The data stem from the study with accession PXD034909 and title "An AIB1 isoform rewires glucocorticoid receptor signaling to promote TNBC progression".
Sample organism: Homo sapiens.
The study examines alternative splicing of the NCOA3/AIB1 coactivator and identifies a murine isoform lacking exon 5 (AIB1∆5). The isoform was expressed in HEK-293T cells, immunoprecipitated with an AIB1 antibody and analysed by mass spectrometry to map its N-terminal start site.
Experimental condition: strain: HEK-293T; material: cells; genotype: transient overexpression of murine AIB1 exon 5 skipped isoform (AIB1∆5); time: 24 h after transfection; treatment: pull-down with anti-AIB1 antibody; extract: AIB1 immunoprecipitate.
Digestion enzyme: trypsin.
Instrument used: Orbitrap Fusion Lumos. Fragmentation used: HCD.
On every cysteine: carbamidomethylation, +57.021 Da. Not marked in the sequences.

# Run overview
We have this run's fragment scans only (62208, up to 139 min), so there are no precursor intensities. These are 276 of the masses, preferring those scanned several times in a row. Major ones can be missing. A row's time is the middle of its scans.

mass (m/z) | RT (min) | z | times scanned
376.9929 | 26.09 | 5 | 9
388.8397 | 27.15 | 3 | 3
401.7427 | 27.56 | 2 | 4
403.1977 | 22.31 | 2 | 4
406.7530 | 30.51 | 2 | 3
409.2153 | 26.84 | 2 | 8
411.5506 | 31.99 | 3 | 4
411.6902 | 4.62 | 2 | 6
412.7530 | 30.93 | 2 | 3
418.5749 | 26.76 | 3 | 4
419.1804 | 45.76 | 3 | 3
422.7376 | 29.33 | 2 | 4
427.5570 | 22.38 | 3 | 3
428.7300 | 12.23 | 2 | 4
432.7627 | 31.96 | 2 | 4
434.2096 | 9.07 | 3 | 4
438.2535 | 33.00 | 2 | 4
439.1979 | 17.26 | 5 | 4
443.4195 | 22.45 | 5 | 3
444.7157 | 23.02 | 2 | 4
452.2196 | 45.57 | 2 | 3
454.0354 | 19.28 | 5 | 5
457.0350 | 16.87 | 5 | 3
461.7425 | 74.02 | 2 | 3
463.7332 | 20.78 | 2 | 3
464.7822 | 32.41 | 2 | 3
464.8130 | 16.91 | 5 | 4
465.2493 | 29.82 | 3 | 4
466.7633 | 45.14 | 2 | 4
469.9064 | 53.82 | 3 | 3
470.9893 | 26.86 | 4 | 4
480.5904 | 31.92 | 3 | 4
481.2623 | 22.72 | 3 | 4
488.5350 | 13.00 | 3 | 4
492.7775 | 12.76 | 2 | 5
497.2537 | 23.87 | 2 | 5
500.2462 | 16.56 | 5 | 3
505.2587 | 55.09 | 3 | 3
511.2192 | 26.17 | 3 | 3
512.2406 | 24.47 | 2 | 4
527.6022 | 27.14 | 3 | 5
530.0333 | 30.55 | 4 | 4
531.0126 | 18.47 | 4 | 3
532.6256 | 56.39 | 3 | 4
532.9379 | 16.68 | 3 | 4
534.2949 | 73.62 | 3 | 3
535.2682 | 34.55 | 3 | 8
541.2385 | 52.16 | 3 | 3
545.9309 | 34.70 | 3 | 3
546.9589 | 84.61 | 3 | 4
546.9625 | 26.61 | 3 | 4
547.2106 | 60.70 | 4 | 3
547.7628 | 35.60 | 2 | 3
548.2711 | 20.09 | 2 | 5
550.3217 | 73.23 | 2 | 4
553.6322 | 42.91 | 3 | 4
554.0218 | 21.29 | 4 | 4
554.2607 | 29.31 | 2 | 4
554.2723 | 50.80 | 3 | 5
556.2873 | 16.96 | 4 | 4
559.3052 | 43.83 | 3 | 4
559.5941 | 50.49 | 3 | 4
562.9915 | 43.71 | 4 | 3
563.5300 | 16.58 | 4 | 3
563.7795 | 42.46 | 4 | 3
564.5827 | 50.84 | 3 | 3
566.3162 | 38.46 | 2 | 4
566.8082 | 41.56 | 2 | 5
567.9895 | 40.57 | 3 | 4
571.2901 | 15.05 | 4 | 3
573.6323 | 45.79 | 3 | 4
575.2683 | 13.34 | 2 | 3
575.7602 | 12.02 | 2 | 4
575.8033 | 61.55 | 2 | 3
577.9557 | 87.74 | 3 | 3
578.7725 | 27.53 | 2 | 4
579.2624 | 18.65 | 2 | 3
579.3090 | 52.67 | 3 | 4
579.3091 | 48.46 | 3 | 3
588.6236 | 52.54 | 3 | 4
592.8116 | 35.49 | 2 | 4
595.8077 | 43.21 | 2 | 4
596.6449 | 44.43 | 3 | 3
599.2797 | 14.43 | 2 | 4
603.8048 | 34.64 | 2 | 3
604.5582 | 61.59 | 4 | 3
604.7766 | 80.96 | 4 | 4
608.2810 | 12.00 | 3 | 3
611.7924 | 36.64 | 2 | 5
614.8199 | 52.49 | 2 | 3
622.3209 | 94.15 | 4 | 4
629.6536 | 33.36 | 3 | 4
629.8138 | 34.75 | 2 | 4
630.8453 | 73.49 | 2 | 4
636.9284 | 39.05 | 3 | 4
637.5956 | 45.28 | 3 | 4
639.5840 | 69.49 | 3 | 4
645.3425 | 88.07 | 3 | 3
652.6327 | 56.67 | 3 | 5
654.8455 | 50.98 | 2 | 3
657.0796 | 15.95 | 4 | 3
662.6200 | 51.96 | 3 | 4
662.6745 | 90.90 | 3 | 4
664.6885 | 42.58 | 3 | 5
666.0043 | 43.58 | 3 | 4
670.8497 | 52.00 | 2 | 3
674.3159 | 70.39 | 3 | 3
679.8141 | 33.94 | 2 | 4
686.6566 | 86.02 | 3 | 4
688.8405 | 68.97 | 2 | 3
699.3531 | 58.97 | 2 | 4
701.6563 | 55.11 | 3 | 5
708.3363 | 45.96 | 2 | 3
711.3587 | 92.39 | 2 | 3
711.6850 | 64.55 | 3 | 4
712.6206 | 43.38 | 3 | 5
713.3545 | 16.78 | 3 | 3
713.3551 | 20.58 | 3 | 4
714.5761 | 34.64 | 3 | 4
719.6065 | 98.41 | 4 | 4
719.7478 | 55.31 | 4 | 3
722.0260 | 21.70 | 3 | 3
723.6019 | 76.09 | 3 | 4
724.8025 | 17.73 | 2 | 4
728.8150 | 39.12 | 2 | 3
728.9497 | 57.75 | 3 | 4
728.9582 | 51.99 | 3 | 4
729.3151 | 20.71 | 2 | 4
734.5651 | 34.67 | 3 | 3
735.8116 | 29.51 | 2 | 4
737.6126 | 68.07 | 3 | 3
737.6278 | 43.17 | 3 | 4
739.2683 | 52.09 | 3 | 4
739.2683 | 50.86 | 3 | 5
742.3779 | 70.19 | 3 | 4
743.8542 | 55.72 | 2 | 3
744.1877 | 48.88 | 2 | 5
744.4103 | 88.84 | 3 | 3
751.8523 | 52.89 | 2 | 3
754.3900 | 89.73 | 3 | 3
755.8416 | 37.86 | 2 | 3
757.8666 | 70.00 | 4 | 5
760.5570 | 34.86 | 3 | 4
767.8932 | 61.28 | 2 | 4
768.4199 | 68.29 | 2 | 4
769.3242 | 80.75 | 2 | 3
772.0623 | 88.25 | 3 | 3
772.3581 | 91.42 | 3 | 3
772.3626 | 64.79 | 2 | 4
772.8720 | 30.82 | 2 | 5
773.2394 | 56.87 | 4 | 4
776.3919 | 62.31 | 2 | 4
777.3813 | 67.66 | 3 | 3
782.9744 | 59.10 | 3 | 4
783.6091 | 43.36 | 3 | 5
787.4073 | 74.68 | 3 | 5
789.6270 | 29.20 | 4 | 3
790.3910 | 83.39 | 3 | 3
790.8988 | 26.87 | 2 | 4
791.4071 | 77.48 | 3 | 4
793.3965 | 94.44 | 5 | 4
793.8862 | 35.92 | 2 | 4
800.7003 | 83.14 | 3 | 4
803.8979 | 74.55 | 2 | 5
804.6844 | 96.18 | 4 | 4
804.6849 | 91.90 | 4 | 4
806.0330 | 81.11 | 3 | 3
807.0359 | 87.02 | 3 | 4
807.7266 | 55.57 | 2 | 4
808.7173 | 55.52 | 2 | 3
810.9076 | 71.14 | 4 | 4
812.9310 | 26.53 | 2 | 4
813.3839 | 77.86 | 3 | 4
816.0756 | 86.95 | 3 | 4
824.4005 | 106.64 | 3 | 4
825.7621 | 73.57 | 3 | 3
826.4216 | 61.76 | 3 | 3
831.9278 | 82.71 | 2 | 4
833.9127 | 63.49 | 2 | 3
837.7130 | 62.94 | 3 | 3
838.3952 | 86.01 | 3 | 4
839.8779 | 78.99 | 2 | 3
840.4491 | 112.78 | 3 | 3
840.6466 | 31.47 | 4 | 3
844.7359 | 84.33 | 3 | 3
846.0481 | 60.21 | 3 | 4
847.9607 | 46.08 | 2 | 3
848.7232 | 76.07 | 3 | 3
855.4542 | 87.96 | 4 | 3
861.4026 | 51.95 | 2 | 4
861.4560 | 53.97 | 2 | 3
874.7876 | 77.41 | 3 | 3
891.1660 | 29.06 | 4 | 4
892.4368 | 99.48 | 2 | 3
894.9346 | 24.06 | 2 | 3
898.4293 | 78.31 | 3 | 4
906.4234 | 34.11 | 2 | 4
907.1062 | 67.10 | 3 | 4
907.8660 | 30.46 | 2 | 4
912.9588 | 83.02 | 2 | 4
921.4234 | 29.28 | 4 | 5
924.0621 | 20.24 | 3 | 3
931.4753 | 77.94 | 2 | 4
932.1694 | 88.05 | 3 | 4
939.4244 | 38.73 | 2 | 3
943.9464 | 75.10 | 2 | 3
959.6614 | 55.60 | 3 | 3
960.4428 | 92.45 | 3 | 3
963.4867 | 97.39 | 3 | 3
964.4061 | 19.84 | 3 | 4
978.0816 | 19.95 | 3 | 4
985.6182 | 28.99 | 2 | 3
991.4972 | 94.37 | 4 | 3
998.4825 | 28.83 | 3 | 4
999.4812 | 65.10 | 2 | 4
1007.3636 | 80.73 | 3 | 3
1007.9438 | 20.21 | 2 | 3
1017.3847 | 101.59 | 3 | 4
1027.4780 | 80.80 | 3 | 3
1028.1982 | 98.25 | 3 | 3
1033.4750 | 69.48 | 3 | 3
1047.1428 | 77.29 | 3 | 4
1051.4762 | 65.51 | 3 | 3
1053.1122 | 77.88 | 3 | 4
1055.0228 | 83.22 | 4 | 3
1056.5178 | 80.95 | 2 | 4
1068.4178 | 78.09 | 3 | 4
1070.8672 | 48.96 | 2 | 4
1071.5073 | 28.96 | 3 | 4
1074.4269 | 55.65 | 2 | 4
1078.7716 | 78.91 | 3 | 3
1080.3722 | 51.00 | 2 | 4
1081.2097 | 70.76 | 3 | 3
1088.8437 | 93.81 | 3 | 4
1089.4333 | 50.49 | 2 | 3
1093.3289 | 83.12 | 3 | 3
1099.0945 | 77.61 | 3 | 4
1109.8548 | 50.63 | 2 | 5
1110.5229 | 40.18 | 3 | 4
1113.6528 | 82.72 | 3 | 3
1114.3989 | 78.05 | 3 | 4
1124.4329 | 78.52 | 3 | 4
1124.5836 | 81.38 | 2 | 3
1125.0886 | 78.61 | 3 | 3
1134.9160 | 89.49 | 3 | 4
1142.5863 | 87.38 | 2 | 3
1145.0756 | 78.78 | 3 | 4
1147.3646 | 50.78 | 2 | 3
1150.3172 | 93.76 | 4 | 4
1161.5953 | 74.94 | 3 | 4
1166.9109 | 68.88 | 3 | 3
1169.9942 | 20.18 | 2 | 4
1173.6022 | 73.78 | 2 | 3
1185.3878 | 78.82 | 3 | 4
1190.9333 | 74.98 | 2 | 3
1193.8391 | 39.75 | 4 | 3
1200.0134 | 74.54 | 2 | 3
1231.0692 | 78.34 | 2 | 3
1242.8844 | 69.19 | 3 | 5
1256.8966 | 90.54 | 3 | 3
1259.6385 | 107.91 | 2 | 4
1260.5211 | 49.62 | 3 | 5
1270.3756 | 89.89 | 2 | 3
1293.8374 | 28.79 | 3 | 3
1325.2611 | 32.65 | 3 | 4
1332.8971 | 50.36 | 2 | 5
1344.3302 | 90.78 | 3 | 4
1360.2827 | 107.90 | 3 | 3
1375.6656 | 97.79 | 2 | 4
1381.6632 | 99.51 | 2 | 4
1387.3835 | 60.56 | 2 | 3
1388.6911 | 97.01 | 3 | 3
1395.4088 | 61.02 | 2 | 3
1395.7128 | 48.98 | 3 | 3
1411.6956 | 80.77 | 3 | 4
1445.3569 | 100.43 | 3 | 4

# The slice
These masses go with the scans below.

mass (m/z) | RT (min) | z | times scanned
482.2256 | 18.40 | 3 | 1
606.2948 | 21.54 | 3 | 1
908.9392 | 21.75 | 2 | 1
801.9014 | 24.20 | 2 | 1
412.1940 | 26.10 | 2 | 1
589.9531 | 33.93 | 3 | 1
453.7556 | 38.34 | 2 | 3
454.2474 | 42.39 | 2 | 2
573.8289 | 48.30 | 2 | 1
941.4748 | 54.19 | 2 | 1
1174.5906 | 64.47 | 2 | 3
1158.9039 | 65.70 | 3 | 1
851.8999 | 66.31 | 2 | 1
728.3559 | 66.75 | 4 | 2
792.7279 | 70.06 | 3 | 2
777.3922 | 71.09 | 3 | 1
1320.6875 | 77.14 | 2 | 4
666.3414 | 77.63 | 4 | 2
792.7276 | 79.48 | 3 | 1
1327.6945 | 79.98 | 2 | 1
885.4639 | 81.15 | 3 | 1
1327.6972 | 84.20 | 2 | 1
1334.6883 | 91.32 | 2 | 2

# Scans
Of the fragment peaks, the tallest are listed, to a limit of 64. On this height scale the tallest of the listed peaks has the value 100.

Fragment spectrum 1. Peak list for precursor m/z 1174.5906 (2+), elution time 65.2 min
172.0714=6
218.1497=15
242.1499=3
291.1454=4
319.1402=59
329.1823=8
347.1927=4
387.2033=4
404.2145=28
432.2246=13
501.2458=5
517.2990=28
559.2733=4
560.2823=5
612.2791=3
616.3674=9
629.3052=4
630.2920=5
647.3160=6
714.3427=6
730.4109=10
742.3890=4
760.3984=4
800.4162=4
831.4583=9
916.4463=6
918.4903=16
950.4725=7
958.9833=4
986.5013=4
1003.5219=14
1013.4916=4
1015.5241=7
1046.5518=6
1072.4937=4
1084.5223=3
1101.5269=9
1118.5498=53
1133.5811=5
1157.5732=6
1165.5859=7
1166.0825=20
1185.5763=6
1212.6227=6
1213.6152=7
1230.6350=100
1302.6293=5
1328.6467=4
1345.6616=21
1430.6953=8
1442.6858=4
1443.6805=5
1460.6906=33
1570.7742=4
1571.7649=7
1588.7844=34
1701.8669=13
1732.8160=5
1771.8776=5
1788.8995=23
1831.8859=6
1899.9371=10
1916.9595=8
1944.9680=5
Peptide call: NGFIQSLKDDPSQSTNVLGEAK
Match confidence: confident
Ions assigned:
y2: 218.1497
y3: 347.1927
y4: 404.2145
y5: 517.2990
y6: 616.3674
y7: 730.4109
y8: 831.4583
y9: 918.4903
y10: 1046.5518
y11: 1133.5811
y12: 1230.6350
y13: 1345.6616
y14: 1460.6906
y15: 1588.7844
y16: 1701.8669
y17: 1788.8995
y18: 1916.9595
y18^2: 958.9833
y19^2: 1015.5241
b2: 172.0714
b3: 319.1402
b4: 432.2246
b5: 560.2823
b6: 647.3160
b7: 760.3984
b9: 1003.5219
b10: 1118.5498
b12: 1302.6293
b13: 1430.6953
b16: 1732.8160
b17: 1831.8859
b17^2: 916.4463
b18: 1944.9680
y3-H2O: 329.1823
y12-H2O: 1212.6227
y12-NH3: 1213.6152
y13-NH3: 1328.6467
y14-H2O: 1442.6858
y15-H2O: 1570.7742
y15-NH3: 1571.7649
y17-NH3: 1771.8776
y18-NH3: 1899.9371
y18-NH3^2: 950.4725
b6-H2O: 629.3052
b6-NH3: 630.2920
b7-H2O: 742.3890
b9-NH3: 986.5013
a3: 291.1454
prec-H2O^2: 1165.5859
prec-NH3^2: 1166.0825
IQ internal: 242.1499
y14-H2O 13C: 1443.6805

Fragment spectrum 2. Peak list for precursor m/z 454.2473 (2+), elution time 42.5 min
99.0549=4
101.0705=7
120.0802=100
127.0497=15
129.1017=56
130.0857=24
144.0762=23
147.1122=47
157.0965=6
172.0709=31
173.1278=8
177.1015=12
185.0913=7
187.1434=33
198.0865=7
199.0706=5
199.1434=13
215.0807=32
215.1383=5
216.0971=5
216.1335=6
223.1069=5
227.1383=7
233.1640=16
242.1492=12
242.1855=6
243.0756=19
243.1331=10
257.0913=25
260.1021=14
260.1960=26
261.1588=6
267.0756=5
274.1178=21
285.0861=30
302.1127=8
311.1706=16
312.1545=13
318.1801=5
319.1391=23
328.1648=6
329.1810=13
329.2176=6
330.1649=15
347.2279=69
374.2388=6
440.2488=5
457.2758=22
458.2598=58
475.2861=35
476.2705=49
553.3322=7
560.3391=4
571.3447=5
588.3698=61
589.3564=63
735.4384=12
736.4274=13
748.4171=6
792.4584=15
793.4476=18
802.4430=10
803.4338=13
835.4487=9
Peptide call: N[+0.9840]GFIQSLK
Match confidence: possible
Alternatives: NGFIQ[+0.9840]SLK, unlikely; NGFIQSLK picked at isotope +1, unlikely
Ions assigned under the best match:
y1: 147.1122
y2: 260.1960
y3: 347.2279
y4: 475.2861
y5: 588.3698
y6: 735.4384
y7: 792.4584
y1-H2O: 129.1017
y1-NH3: 130.0857
y2-H2O: 242.1855
y3-H2O: 329.2176
y4-H2O: 457.2758
y4-NH3: 458.2598
y5-NH3: 571.3447
b3-H2O: 302.1127
IQS-H2O internal: 311.1706
GFI internal: 318.1801
IQS internal: 329.1810
immonium Q: 101.0705
immonium F: 120.0802

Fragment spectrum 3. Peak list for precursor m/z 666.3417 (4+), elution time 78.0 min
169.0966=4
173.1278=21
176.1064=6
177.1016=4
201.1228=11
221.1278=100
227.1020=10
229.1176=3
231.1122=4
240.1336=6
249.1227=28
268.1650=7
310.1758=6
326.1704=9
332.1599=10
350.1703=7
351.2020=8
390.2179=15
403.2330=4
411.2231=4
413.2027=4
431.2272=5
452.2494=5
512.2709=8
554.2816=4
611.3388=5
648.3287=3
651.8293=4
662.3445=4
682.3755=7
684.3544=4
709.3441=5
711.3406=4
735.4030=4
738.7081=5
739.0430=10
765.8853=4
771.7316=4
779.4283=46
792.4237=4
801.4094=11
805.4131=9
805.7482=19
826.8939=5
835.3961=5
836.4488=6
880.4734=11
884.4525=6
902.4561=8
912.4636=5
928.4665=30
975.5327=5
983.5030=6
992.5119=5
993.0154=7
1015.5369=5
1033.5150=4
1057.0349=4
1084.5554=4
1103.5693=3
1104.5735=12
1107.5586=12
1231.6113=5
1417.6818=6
Peptide call: TFTVTEKPEVIDASELTPAVTTYK + a sodium ion in place of a proton (+21.982 Da) (site open)
Match confidence: probable
Ions assigned:
y2: 310.1758
y3: 411.2231
y4: 512.2709
y5: 611.3388
y6: 682.3755
y7: 779.4283
y7^2: 390.2179
y8: 880.4734
y11: 1231.6113
y12^2: 651.8293
y13: 1417.6818
y13^2: 709.3441
y14^2: 765.8853
y17^2: 928.4665
y18^2: 992.5119
y19^2: 1057.0349
y20^2: 1107.5586
y20^3: 738.7081
y21^3: 771.7316
y22^3: 805.4131
b2: 249.1227
b3: 350.1703
b9: 1033.5150
b15^2: 835.3961
y18-H2O^2: 983.5030
b2-H2O: 231.1122
b3-H2O: 332.1599
b4-H2O: 431.2272
a2: 221.1278
PA internal: 169.0966
TV-CO internal: 173.1278
TV internal: 201.1228
PE internal: 227.1020
EV internal: 229.1176
PAV internal: 268.1650
PEV internal: 326.1704
PEVID internal: 554.2816
y20^3 13C: 739.0430
y22^3 13C: 805.7482
y18^2 13C: 993.0154

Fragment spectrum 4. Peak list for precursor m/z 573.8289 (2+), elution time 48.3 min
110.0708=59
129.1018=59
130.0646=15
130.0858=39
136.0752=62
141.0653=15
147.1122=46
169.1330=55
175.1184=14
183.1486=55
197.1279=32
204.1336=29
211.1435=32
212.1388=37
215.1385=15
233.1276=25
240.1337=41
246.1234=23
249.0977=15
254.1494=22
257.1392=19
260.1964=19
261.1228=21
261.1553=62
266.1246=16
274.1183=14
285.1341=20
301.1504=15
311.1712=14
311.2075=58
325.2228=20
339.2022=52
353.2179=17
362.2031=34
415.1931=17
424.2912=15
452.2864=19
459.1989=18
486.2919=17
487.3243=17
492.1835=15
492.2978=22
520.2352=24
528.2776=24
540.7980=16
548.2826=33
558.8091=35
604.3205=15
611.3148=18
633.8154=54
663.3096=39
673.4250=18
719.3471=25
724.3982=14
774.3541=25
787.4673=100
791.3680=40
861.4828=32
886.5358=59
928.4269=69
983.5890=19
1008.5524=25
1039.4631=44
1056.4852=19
Peptide call: YPVNSVNILK
Match confidence: confident
Ions assigned:
y1: 147.1122
y2: 260.1964
y4: 487.3243
y6: 673.4250
y7: 787.4673
y8: 886.5358
y9: 983.5890
y9^2: 492.2978
b2: 261.1228
y1-H2O: 129.1018
y1-NH3: 130.0858
a2: 233.1276
VNS internal: 301.1504
PVN internal: 311.1712
NSVN internal: 415.1931
PVNSVN internal: 611.3148
immonium Y: 136.0752

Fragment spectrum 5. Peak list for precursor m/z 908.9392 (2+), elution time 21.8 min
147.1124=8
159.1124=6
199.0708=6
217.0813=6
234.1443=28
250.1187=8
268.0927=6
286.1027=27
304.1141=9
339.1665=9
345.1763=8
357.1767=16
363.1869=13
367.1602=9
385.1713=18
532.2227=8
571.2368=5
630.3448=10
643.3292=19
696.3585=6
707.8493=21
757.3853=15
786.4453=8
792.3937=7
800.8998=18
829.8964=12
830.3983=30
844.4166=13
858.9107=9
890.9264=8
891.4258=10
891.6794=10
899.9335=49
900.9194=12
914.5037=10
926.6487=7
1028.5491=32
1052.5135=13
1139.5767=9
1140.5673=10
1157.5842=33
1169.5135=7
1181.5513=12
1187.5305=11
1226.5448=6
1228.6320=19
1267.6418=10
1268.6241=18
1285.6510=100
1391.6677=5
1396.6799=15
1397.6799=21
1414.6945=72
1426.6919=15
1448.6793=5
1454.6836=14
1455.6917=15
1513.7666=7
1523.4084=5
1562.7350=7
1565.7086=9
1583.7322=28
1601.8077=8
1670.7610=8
Peptide call: ESSVEGAENQRGPLESK
Match confidence: confident
Ions assigned:
y1: 147.1124
y2: 234.1443
y3: 363.1869
y6: 630.3448
y7: 786.4453
y8: 914.5037
y9: 1028.5491
y10: 1157.5842
y11: 1228.6320
y12: 1285.6510
y12^2: 643.3292
y13: 1414.6945
y13^2: 707.8493
y14: 1513.7666
y14^2: 757.3853
y15^2: 800.8998
y16^2: 844.4166
b2: 217.0813
b3: 304.1141
b5: 532.2227
b11: 1187.5305
b14: 1454.6836
b15: 1583.7322
b16: 1670.7610
y3-H2O: 345.1763
y10-H2O: 1139.5767
y10-NH3: 1140.5673
y12-H2O: 1267.6418
y12-NH3: 1268.6241
y13-H2O: 1396.6799
y13-NH3: 1397.6799
y15-NH3^2: 792.3937
b2-H2O: 199.0708
b3-H2O: 286.1027
b4-H2O: 385.1713
b6-H2O: 571.2368
b11-H2O: 1169.5135
b12-H2O: 1226.5448
b15-H2O: 1565.7086
a14: 1426.6919
prec-H2O^2: 899.9335
VEGA internal: 357.1767
b14 13C: 1455.6917

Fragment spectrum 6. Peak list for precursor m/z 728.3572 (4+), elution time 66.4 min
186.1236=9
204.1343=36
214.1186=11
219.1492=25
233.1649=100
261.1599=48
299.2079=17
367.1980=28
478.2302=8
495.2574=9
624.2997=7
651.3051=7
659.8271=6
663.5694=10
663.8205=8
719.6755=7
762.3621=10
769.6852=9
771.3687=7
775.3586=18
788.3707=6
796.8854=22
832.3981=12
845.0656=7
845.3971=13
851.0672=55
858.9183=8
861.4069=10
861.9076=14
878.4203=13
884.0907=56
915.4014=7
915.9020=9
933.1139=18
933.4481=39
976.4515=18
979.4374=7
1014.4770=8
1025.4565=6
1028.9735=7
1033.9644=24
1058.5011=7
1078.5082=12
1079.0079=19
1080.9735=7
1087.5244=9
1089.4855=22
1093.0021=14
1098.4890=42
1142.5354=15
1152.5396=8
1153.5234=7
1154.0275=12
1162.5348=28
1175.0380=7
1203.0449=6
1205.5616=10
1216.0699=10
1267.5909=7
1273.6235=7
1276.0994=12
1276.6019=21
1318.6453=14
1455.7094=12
Peptide call: IFVGGIKEDTEEHHLRDYFEQYGK
Match confidence: confident
Ions assigned:
y2: 204.1343
y3: 367.1980
y4: 495.2574
y5: 624.2997
y6: 771.3687
y9: 1205.5616
y13^2: 861.4069
y15^2: 976.4515
y15^3: 651.3051
y16^2: 1033.9644
y17^2: 1098.4890
y18^2: 1162.5348
y18^3: 775.3586
y21^2: 1276.0994
y21^3: 851.0672
y22^3: 884.0907
y23^3: 933.1139
b2: 261.1599
b12: 1318.6453
b12^2: 659.8271
b13: 1455.7094
b14^2: 796.8854
y2-H2O: 186.1236
y4-NH3: 478.2302
y16-NH3^2: 1025.4565
y17-H2O^2: 1089.4855
y18-H2O^2: 1153.5234
y18-NH3^2: 1154.0275
y21-NH3^2: 1267.5909
b14-NH3^2: 788.3707
a2: 233.1649
VGG internal: 214.1186
GIK internal: 299.2079
y13^2 13C: 861.9076
y23^3 13C: 933.4481
y21^2 13C: 1276.6019

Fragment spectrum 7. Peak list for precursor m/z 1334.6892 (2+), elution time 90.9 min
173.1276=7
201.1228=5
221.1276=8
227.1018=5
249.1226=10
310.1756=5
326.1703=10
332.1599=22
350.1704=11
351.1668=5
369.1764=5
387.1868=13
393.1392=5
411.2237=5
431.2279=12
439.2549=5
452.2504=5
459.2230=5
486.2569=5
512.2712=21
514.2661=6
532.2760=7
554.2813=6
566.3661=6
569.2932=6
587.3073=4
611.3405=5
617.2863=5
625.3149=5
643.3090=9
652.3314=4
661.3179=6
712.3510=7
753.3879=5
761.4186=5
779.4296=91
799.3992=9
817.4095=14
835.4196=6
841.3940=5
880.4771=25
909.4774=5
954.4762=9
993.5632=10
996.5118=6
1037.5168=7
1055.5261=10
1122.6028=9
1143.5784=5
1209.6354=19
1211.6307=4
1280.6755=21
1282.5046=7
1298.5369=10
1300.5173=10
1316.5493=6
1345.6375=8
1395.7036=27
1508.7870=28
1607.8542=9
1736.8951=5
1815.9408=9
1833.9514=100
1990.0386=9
Compared with scan 3, the neutral mass is about 6.03 Da heavier. Shared peaks include scan 3's b2, b3, y2, y3, y4, y5, y7 and y8.
Peptide call: TFTVTEK[+27.9949]PEVIDASELTPAVTTYK
Match confidence: probable
Ions assigned:
y2: 310.1756
y3: 411.2237
y4: 512.2712
y5: 611.3405
y7: 779.4296
y8: 880.4771
y9: 993.5632
y10: 1122.6028
y11: 1209.6354
y12: 1280.6755
y13: 1395.7036
y14: 1508.7870
y15: 1607.8542
y16: 1736.8951
y17: 1833.9514
y18: 1990.0386
b2: 249.1226
b3: 350.1704
b7: 835.4196
y7-H2O: 761.4186
y17-H2O: 1815.9408
b3-H2O: 332.1599
b4-H2O: 431.2279
b5-H2O: 532.2760
b6-H2O: 661.3179
b7-H2O: 817.4095
a2: 221.1276
TV-CO internal: 173.1276
TV internal: 201.1228
PE internal: 227.1018
PEV internal: 326.1703
TEK[+27.9949]-H2O internal: 369.1764
TEK[+27.9949] internal: 387.1868
PEVI internal: 439.2549
VTEK[+27.9949] internal: 486.2569
PEVID internal: 554.2813
PEVIDA internal: 625.3149

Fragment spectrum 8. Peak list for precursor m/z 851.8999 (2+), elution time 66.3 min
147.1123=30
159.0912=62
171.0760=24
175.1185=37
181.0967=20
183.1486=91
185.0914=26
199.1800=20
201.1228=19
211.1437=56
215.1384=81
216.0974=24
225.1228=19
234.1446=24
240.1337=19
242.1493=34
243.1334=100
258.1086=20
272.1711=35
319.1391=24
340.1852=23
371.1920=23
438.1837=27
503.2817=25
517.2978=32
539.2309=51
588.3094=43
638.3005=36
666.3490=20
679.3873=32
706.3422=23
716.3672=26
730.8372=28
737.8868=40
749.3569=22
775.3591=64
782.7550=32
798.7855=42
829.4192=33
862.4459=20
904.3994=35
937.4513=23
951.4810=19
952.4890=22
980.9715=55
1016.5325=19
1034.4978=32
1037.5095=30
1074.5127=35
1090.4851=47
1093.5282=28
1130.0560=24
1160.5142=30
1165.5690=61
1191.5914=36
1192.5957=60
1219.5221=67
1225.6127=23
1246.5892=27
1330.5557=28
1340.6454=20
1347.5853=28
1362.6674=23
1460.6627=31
Peptide call: IELQEWEHVTCMK
Match confidence: confident
Ions assigned:
y1: 147.1123
y3: 438.1837
y4: 539.2309
y5: 638.3005
y6: 775.3591
y7: 904.3994
y8: 1090.4851
y9: 1219.5221
y10: 1347.5853
y11: 1460.6627
y11^2: 730.8372
b2: 243.1334
y10-NH3: 1330.5557
b2-H2O: 225.1228
a2: 215.1384
ELQ internal: 371.1920
immonium W: 159.0912

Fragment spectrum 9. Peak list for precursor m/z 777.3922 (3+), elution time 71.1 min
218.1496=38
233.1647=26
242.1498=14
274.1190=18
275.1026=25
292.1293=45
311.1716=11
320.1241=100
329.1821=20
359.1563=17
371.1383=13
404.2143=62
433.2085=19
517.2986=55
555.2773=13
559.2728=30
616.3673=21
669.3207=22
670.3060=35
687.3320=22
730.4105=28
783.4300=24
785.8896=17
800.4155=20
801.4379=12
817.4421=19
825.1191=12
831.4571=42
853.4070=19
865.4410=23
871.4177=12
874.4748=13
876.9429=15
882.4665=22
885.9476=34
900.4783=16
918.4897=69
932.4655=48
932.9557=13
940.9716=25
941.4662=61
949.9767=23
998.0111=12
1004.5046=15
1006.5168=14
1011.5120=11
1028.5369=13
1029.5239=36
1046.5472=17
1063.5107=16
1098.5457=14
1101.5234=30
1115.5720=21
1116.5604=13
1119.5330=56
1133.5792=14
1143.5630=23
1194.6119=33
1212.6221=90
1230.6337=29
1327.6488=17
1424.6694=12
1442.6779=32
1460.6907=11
Peptide call: unknown

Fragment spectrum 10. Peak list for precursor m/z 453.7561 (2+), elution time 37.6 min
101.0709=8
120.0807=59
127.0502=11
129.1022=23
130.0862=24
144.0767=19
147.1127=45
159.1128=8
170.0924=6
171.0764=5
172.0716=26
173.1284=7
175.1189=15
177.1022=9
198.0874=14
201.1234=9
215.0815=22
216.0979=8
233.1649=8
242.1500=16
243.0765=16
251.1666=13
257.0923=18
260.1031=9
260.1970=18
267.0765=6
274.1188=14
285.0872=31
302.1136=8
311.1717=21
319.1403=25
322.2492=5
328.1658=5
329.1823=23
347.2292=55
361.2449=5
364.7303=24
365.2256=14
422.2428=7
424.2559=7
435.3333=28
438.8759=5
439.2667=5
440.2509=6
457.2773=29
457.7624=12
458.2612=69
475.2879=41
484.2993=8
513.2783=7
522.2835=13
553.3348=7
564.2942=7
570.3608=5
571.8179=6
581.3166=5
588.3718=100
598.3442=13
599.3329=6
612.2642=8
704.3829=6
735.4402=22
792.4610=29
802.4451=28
Compared with scan 1, this peptide measures about 1441.67 Da lighter. Shared peaks include that scan's b2 and b3. Shifted by that mass: scan 1's y15 to 147.1127 (y1 here), y16 to 260.1970 (y2 here), y17 to 347.2292 (y3 here), y18 to 475.2879 (y4 here).
Peptide call: NGFIQSLK
Match confidence: confident
Ions assigned:
y1: 147.1127
y2: 260.1970
y3: 347.2292
y4: 475.2879
y5: 588.3718
y6: 735.4402
y7: 792.4610
b2: 172.0716
b3: 319.1403
y1-H2O: 129.1022
y1-NH3: 130.0862
y4-H2O: 457.2773
y4-NH3: 458.2612
y5-H2O: 570.3608
b3-NH3: 302.1136
a2: 144.0767
SL-CO internal: 173.1284
QS-H2O internal: 198.0874
SL internal: 201.1234
QS internal: 216.0979
IQ internal: 242.1500
IQS-H2O internal: 311.1717
IQS internal: 329.1823
immonium Q: 101.0709
immonium F: 120.0807

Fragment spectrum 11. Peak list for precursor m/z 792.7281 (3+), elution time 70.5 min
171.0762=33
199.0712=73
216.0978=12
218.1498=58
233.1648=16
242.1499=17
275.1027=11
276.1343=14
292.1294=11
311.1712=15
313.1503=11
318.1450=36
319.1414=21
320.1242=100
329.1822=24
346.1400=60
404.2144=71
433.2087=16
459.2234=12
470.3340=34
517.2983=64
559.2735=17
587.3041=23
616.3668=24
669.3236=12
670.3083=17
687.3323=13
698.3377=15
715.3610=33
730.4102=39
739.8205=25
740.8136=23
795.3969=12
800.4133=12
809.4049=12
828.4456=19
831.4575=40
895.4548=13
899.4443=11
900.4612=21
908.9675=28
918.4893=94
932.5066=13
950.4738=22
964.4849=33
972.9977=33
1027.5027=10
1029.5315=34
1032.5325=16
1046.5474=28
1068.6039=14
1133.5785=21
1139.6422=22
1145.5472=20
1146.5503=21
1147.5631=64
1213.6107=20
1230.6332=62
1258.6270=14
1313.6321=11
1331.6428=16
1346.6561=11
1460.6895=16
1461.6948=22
Peptide call: NGFIQSLK[+27.9949]DDPSQSTNVLGEAK
Match confidence: possible
Alternatives: NGFIQS[+27.9949]LKDDPSQSTNVLGEAK, unlikely
Too few site-determining ions to place the modification firmly.
Ions assigned under the best match:
y2: 218.1498
y4: 404.2144
y5: 517.2983
y6: 616.3668
y7: 730.4102
y8: 831.4575
y9: 918.4893
y10: 1046.5474
y11: 1133.5785
y12: 1230.6332
y14: 1460.6895
y19^2: 1029.5315
b3: 319.1414
b10: 1146.5503
y3-H2O: 329.1822
y12-NH3: 1213.6107
QS internal: 216.0978
IQ internal: 242.1499
PSQ internal: 313.1503
y14 13C: 1461.6948

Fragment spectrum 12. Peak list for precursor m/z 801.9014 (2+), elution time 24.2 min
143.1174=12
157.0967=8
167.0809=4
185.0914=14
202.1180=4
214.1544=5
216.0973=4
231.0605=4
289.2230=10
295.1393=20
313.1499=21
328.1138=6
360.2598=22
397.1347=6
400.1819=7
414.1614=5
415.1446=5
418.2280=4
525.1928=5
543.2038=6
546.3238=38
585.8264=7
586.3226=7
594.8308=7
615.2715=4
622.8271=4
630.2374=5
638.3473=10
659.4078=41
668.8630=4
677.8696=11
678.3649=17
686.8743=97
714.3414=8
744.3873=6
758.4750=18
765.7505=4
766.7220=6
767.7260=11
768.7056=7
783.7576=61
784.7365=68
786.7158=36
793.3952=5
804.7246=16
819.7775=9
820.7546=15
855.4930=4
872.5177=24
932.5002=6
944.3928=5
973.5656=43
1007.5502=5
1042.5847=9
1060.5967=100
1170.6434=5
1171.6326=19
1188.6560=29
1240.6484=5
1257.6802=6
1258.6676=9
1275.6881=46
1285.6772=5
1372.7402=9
Peptide call: DDPSQSTNVLGEAKK[+14.0157]
Match confidence: possible
Alternatives: DDPSQSTNVLGEAK[+14.0157]K, possible
Too few site-determining ions to place the modification firmly.
Ions assigned under the best match:
y2: 289.2230
y3: 360.2598
y5: 546.3238
y6: 659.4078
y7: 758.4750
y8: 872.5177
y9: 973.5656
y10: 1060.5967
y11: 1188.6560
y11^2: 594.8308
y12: 1275.6881
y12^2: 638.3473
y13: 1372.7402
y13^2: 686.8743
y14^2: 744.3873
b2: 231.0605
b3: 328.1138
b4: 415.1446
b5: 543.2038
b6: 630.2374
b9: 944.3928
y1-H2O: 143.1174
y8-NH3: 855.4930
y10-H2O: 1042.5847
y11-H2O: 1170.6434
y11-NH3: 1171.6326
y11-H2O^2: 585.8264
y11-NH3^2: 586.3226
y12-H2O: 1257.6802
y12-NH3: 1258.6676
y13-H2O^2: 677.8696
y13-NH3^2: 678.3649
b4-H2O: 397.1347
b5-H2O: 525.1928
PS-CO internal: 157.0967
PS-H2O internal: 167.0809
PS internal: 185.0914
SQ internal: 216.0973
PSQ-H2O internal: 295.1393
PSQ internal: 313.1499
PSQS internal: 400.1819
PSQSTN internal: 615.2715

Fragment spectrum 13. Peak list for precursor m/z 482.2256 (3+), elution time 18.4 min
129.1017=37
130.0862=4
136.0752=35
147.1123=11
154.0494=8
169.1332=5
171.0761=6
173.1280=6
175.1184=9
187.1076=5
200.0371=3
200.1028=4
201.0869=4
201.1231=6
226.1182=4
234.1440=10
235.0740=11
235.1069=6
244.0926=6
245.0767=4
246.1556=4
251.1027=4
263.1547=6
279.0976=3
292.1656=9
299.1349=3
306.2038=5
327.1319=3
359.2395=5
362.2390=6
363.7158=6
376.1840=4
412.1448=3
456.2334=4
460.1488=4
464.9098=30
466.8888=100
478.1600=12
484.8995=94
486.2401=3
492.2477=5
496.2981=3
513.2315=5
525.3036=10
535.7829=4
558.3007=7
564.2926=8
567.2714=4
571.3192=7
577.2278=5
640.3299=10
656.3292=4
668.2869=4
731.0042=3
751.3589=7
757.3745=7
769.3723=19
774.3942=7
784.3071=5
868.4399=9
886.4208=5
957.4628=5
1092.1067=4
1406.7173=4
Peptide call: SM[+15.9949]QDVVEDYKSK
Match confidence: confident
Ions assigned:
y1: 147.1123
y2: 234.1440
y3: 362.2390
y4: 525.3036
y4^2: 263.1547
y5: 640.3299
y6: 769.3723
y7: 868.4399
b2: 235.0740
b4: 478.1600
b5: 577.2278
y1-H2O: 129.1017
y1-NH3: 130.0862
y6-H2O: 751.3589
y6-H2O^2: 376.1840
b2-CH4SO: 171.0761
b3-CH4SO: 299.1349
b4-H2O: 460.1488
b5-CH4SO: 513.2315
immonium Y: 136.0752

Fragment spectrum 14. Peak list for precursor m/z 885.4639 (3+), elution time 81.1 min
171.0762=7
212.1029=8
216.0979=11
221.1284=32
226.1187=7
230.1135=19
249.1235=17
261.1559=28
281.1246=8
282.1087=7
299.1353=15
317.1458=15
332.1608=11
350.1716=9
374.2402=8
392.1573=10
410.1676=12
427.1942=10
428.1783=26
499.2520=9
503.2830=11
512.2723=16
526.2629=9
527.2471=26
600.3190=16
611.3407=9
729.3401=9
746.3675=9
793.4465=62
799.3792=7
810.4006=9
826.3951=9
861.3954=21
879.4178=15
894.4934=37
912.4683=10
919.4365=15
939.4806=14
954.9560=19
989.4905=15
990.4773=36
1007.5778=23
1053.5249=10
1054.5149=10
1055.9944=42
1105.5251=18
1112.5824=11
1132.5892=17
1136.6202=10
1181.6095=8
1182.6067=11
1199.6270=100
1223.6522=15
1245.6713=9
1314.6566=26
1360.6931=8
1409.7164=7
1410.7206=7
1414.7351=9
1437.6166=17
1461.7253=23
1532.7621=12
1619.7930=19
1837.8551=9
Peptide call: unassigned

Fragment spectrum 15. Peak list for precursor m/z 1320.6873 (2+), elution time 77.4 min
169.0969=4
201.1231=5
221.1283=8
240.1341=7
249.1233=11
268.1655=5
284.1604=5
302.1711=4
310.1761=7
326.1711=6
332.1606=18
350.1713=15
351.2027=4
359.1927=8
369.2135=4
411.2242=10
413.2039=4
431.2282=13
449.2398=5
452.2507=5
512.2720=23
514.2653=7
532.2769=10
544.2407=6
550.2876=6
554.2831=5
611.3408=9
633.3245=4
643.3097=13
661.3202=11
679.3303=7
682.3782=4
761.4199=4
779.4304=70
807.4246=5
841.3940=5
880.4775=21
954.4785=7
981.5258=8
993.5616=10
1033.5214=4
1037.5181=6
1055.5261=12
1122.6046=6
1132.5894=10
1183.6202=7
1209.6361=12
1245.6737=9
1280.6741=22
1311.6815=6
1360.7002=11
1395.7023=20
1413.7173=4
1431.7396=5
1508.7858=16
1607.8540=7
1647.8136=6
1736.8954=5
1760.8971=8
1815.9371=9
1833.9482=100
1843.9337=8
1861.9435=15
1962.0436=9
Against scan 3, the neutral mass is about 21.98 Da lighter. Recurring here: scan 3's b9, y2, y3, y4, y5, y6, y7 and y8. Moved by the same mass, divided by the ion's charge: that scan's y11 to 1209.6361, y13 to 1395.7023, y18^2 to 981.5258.
Peptide call: TFTVTEKPEVIDASELTPAVTTYK
Match confidence: confident
Ions assigned:
y2: 310.1761
y3: 411.2242
y4: 512.2720
y5: 611.3408
y6: 682.3782
y7: 779.4304
y8: 880.4775
y9: 993.5616
y10: 1122.6046
y11: 1209.6361
y12: 1280.6741
y13: 1395.7023
y14: 1508.7858
y15: 1607.8540
y16: 1736.8954
y17: 1833.9482
y18: 1962.0436
y18^2: 981.5258
b2: 249.1233
b3: 350.1713
b4: 449.2398
b5: 550.2876
b6: 679.3303
b7: 807.4246
b9: 1033.5214
b10: 1132.5894
b11: 1245.6737
b12: 1360.7002
b13: 1431.7396
b15: 1647.8136
b16: 1760.8971
b17: 1861.9435
y7-H2O: 761.4199
y17-H2O: 1815.9371
b3-H2O: 332.1606
b4-H2O: 431.2282
b5-H2O: 532.2769
b6-H2O: 661.3202
b13-H2O: 1413.7173
b17-H2O: 1843.9337
a2: 221.1283
prec-H2O^2: 1311.6815
PA internal: 169.0969
TV internal: 201.1231
PAV internal: 268.1655
TVT-H2O internal: 284.1604
TVT internal: 302.1711
PEV internal: 326.1711
TEK internal: 359.1927
TPAV internal: 369.2135
PEVID internal: 554.2831
PAVTTY internal: 633.3245

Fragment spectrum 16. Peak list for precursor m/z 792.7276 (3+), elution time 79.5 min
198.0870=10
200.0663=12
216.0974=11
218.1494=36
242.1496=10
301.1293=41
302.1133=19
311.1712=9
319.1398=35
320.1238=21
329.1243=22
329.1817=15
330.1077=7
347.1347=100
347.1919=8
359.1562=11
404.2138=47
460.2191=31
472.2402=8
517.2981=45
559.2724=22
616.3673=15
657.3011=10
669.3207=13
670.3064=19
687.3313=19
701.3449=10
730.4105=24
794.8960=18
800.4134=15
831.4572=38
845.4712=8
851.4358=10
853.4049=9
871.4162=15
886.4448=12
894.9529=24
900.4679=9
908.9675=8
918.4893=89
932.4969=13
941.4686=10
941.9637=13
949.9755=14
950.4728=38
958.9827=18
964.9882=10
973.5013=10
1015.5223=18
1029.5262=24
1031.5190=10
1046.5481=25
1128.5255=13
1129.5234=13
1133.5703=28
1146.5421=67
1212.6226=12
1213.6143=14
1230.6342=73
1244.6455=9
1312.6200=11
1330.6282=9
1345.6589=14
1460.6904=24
Against scan 1, this peptide measures about 27.99 Da heavier. Shared peaks include scan 1's y9, y10, y11, y12, y13, y14, y18^2 and y19^2. Moved by the same mass: scan 1's b2 to 200.0663, b3 to 347.1347, b4 to 460.2191, b9 to 1031.5190, b10 to 1146.5421.
Peptide call: [+27.9949]-NGFIQSLKDDPSQSTNVLGEAK
Match confidence: likely
Ions assigned:
y2: 218.1494
y3: 347.1919
y4: 404.2138
y5: 517.2981
y6: 616.3673
y7: 730.4105
y8: 831.4572
y9: 918.4893
y10: 1046.5481
y11: 1133.5703
y12: 1230.6342
y13: 1345.6589
y14: 1460.6904
y15^2: 794.8960
y16^2: 851.4358
y17^2: 894.9529
y18^2: 958.9827
y19^2: 1015.5223
b2: 200.0663
b3: 347.1347
b4: 460.2191
b9: 1031.5190
b10: 1146.5421
b12: 1330.6282
y3-H2O: 329.1817
y10-NH3: 1029.5262
y12-H2O: 1212.6226
y12-NH3: 1213.6143
y17-NH3^2: 886.4448
y18-H2O^2: 949.9755
y18-NH3^2: 950.4728
b3-H2O: 329.1243
b3-NH3: 330.1077
b6-H2O: 657.3011
b10-H2O: 1128.5255
b10-NH3: 1129.5234
b12-H2O: 1312.6200
a3: 319.1398
QS-H2O internal: 198.0870
QS internal: 216.0974
IQ internal: 242.1496
KDD internal: 359.1562
LKDD internal: 472.2402

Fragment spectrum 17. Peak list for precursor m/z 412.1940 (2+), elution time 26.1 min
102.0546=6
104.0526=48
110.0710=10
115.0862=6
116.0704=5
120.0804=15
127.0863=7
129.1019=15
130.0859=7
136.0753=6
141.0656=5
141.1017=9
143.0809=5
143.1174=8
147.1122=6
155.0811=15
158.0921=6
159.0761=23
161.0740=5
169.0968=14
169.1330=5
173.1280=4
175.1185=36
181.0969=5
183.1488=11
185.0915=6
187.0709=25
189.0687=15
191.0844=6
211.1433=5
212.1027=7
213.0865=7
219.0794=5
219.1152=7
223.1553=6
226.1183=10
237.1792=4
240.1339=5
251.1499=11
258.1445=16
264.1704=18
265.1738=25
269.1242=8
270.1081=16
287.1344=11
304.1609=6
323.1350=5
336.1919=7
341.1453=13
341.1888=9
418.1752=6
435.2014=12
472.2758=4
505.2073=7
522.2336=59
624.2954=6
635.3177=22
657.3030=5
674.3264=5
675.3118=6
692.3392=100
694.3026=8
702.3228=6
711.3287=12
Peptide call: MGLSMER
Match confidence: confident
Ions assigned:
y1: 175.1185
y2: 304.1609
y3: 435.2014
y4: 522.2336
y5: 635.3177
y6: 692.3392
b2: 189.0687
y1-NH3: 158.0921
y2-NH3: 287.1344
y3-NH3: 418.1752
y4-NH3: 505.2073
y6-H2O: 674.3264
y6-NH3: 675.3118
a2: 161.0740
SM-CO internal: 191.0844
SM internal: 219.0794
GLS-H2O internal: 240.1339
GLS internal: 258.1445
immonium E: 102.0546
immonium M: 104.0526

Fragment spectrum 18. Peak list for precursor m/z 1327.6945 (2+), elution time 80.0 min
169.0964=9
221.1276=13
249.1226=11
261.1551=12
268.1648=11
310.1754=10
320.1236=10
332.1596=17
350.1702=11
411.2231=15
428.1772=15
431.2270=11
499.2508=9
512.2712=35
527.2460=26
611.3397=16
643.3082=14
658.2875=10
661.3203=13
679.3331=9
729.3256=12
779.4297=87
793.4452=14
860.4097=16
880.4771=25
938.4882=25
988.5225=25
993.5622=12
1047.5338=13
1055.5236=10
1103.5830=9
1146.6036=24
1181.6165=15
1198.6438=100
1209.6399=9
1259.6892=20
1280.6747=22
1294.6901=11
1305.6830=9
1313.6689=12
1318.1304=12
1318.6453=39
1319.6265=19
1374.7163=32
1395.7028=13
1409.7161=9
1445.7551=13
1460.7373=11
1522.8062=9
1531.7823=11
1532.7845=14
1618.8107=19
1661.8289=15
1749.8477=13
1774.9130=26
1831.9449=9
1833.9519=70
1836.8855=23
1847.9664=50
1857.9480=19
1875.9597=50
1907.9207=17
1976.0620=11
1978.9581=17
Relative to scan 15, this peptide measures about 14.01 Da heavier. The peaks in common include scan 15's y5, y7, y8, y9, y11, y12, y13 and y17. Moved by the same mass: that scan's b9 to 1047.5338, b10 to 1146.6036, b11 to 1259.6892, b12 to 1374.7163, b13 to 1445.7551.
Peptide call: TFTVTEK[+14.0157]PEVIDASELTPAVTTYK
Match confidence: possible
Alternatives: TFTVTEKPE[+14.0157]VIDASELTPAVTTYK, unlikely
Too few site-determining ions to place the modification firmly.
Ions assigned under the best match:
y2: 310.1754
y3: 411.2231
y4: 512.2712
y5: 611.3397
y7: 779.4297
y8: 880.4771
y9: 993.5622
y11: 1209.6399
y12: 1280.6747
y13: 1395.7028
y17: 1833.9519
y18: 1976.0620
y20^2: 1103.5830
b2: 249.1226
b3: 350.1702
b6: 679.3331
b9: 1047.5338
b10: 1146.6036
b11: 1259.6892
b12: 1374.7163
b13: 1445.7551
b14: 1532.7845
b15: 1661.8289
b16: 1774.9130
b17: 1875.9597
b17^2: 938.4882
b3-H2O: 332.1596
b4-H2O: 431.2270
b6-H2O: 661.3203
b17-H2O: 1857.9480
a2: 221.1276
a17: 1847.9664
PA internal: 169.0964
PAV internal: 268.1648

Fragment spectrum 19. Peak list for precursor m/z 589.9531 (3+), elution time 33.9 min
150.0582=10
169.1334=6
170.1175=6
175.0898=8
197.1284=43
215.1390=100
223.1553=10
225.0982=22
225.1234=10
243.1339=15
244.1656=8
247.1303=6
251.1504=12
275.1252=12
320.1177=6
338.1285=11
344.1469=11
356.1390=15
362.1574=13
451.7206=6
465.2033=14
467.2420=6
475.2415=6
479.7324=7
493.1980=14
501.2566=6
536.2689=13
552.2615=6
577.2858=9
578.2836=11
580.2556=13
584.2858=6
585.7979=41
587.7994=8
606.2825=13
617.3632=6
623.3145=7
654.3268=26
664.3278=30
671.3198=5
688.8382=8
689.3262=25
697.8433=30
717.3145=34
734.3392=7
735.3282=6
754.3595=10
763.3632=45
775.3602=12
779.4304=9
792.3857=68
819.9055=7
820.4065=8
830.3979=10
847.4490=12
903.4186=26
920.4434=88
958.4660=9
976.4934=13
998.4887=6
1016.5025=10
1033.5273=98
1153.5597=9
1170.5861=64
Peptide call: AMETRAMETEVLETR picked at isotope +1
Match confidence: possible
Ions assigned:
y5: 617.3632
y7: 847.4490
y8: 976.4934
y8-H2O: 958.4660
a2: 175.0898

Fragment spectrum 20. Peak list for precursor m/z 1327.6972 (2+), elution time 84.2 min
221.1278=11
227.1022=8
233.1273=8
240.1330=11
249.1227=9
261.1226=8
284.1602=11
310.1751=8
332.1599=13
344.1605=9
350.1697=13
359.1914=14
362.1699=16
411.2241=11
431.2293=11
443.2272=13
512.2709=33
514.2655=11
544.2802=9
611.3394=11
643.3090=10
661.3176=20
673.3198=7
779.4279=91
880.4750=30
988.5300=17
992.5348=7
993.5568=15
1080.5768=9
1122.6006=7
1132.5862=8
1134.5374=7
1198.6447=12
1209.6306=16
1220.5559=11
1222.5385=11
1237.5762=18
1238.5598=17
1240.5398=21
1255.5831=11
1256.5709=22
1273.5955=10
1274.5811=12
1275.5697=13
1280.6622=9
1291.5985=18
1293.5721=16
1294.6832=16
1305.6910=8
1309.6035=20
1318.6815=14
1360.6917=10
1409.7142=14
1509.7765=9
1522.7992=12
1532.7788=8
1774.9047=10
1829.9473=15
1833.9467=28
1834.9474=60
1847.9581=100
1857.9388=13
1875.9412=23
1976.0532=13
Peptide call: none found

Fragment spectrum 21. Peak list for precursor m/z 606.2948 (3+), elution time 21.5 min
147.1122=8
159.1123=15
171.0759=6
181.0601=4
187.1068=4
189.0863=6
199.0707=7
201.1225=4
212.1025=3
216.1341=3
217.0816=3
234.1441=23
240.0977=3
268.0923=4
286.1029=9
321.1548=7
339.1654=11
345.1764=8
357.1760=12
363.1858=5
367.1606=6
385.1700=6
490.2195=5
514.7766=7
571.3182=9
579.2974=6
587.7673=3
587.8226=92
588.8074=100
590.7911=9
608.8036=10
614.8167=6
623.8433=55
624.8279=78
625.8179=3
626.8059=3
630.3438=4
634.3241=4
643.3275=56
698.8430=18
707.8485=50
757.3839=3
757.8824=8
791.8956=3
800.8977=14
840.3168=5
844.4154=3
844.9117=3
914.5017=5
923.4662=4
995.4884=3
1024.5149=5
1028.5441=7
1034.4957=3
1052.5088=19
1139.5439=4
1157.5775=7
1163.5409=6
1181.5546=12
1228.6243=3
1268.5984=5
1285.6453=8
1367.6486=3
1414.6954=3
The same neutral mass as scan 5, in a different charge state and at about the same time. Shared peaks include scan 5's y11, y12, y12^2, y13, y13^2, y14^2, y15^2 and y16^2.
Peptide call: ESSVEGAENQRGPLESK
Match confidence: confident
Ions assigned:
y1: 147.1122
y2: 234.1441
y3: 363.1858
y6: 630.3438
y8: 914.5017
y9: 1028.5441
y9^2: 514.7766
y10: 1157.5775
y10^2: 579.2974
y11: 1228.6243
y11^2: 614.8167
y12: 1285.6453
y12^2: 643.3275
y13: 1414.6954
y13^2: 707.8485
y14^2: 757.3839
y15^2: 800.8977
y16^2: 844.4154
b2: 217.0816
y2-H2O: 216.1341
y3-H2O: 345.1764
y12-H2O^2: 634.3241
y13-H2O^2: 698.8430
y15-H2O^2: 791.8956
b2-H2O: 199.0707
b3-H2O: 286.1029
b4-H2O: 385.1700
a2: 189.0863
VEGA internal: 357.1760
y16^2 13C: 844.9117

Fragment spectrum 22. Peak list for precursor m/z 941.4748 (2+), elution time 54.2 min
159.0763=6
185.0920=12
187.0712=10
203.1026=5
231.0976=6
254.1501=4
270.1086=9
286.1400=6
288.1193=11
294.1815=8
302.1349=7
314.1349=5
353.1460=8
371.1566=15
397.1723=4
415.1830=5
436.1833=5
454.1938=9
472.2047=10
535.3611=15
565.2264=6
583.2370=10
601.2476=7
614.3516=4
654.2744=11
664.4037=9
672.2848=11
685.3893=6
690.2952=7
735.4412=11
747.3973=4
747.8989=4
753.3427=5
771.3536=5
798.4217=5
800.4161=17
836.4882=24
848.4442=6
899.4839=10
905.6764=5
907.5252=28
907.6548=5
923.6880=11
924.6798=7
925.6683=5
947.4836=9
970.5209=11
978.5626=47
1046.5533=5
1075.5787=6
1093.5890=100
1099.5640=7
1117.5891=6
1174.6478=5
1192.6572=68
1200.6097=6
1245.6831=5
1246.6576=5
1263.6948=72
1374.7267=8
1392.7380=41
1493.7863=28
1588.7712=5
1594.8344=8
Peptide call: GETTTEAVDAATAEK[+14.0157]VFK
Match confidence: probable
Ions assigned:
y2: 294.1815
y4: 535.3611
y5: 664.4037
y6: 735.4412
y7: 836.4882
y8: 907.5252
y9: 978.5626
y10: 1093.5890
y11: 1192.6572
y12: 1263.6948
y13: 1392.7380
y14: 1493.7863
y14^2: 747.3973
y15: 1594.8344
y16^2: 848.4442
b2: 187.0712
b3: 288.1193
b7: 690.2952
b16: 1588.7712
y10-H2O: 1075.5787
y11-H2O: 1174.6478
y12-H2O: 1245.6831
y12-NH3: 1246.6576
y13-H2O: 1374.7267
b3-H2O: 270.1086
b4-H2O: 371.1566
b5-H2O: 472.2047
b6-H2O: 601.2476
b7-H2O: 672.2848
b8-H2O: 771.3536
a2: 159.0763
TT-H2O internal: 185.0920
TT internal: 203.1026
ET internal: 231.0976
AVD internal: 286.1400
TEA internal: 302.1349
EAVD internal: 415.1830
y14^2 13C: 747.8989

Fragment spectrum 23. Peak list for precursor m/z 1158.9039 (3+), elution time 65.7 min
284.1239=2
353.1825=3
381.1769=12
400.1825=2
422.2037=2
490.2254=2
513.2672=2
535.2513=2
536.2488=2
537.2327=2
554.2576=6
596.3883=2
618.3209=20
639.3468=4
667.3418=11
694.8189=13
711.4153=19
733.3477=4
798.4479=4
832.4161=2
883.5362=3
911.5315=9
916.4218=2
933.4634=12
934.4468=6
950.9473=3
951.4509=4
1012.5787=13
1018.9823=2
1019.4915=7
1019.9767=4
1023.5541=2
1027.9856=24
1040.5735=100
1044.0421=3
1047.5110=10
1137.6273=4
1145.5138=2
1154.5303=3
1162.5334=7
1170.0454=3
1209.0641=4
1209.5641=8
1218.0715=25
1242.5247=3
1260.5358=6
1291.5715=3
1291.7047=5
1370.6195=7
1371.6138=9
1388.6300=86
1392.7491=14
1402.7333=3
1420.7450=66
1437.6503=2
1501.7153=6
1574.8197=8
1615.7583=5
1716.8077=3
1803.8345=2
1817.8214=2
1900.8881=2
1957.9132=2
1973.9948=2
Peptide call: VNRLLDSLEPPGEPGPSTNIPENDTVDGREEK
Match confidence: confident
Ions assigned:
y5: 618.3209
y6: 733.3477
y7: 832.4161
y8: 933.4634
y10: 1162.5334
y11: 1291.5715
y12: 1388.6300
y12^2: 694.8189
y13: 1501.7153
y14: 1615.7583
y15: 1716.8077
y16: 1803.8345
y17: 1900.8881
y17^2: 950.9473
y18: 1957.9132
y19^2: 1027.9856
y23^2: 1218.0715
b5: 596.3883
b6: 711.4153
b7: 798.4479
b8: 911.5315
b9: 1040.5735
b10: 1137.6273
b12: 1291.7047
b13: 1420.7450
b15: 1574.8197
b19: 1973.9948
b20^2: 1044.0421
y10-NH3: 1145.5138
y12-H2O: 1370.6195
y12-NH3: 1371.6138
y19-H2O^2: 1018.9823
y23-H2O^2: 1209.0641
y23-NH3^2: 1209.5641
b9-NH3: 1023.5541
b13-H2O: 1402.7333
a8: 883.5362
a9: 1012.5787
a13: 1392.7491
PGE internal: 284.1239
EPPG internal: 381.1769
PSTN internal: 400.1825
PSTNI internal: 513.2672
PPGEPG internal: 535.2513
PGPSTN internal: 554.2576
y17^2 13C: 951.4509

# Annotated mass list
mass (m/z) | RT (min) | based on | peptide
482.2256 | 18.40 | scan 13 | SM[+15.9949]QDVVEDYKSK
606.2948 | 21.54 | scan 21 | ESSVEGAENQRGPLESK
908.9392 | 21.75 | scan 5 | ESSVEGAENQRGPLESK
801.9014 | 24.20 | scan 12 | DDPSQSTNVLGEAKK[+14.0157] (site uncertain)
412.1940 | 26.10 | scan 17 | MGLSMER
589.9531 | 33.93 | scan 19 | AMETRAMETEVLETR picked at isotope +1 (uncertain)
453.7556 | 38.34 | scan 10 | NGFIQSLK
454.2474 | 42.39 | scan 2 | N[+0.9840]GFIQSLK (modification uncertain)
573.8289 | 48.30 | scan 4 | YPVNSVNILK
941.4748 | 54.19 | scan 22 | GETTTEAVDAATAEK[+14.0157]VFK
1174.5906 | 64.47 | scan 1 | NGFIQSLKDDPSQSTNVLGEAK
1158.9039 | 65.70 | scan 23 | VNRLLDSLEPPGEPGPSTNIPENDTVDGREEK
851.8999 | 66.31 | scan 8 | IELQEWEHVTCMK
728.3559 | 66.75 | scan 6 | IFVGGIKEDTEEHHLRDYFEQYGK
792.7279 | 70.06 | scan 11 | NGFIQSLK[+27.9949]DDPSQSTNVLGEAK (only a guess)
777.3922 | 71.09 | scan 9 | unassigned
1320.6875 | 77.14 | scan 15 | TFTVTEKPEVIDASELTPAVTTYK
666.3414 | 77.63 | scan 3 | TFTVTEKPEVIDASELTPAVTTYK with a sodium ion in place of a proton (+21.982 Da) (unlocalised)
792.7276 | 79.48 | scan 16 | [+27.9949]-NGFIQSLKDDPSQSTNVLGEAK (uncertain)
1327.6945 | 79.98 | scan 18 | TFTVTEK[+14.0157]PEVIDASELTPAVTTYK (site uncertain)
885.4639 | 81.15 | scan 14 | unassigned
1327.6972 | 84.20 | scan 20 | unassigned
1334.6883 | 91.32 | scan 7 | TFTVTEK[+27.9949]PEVIDASELTPAVTTYK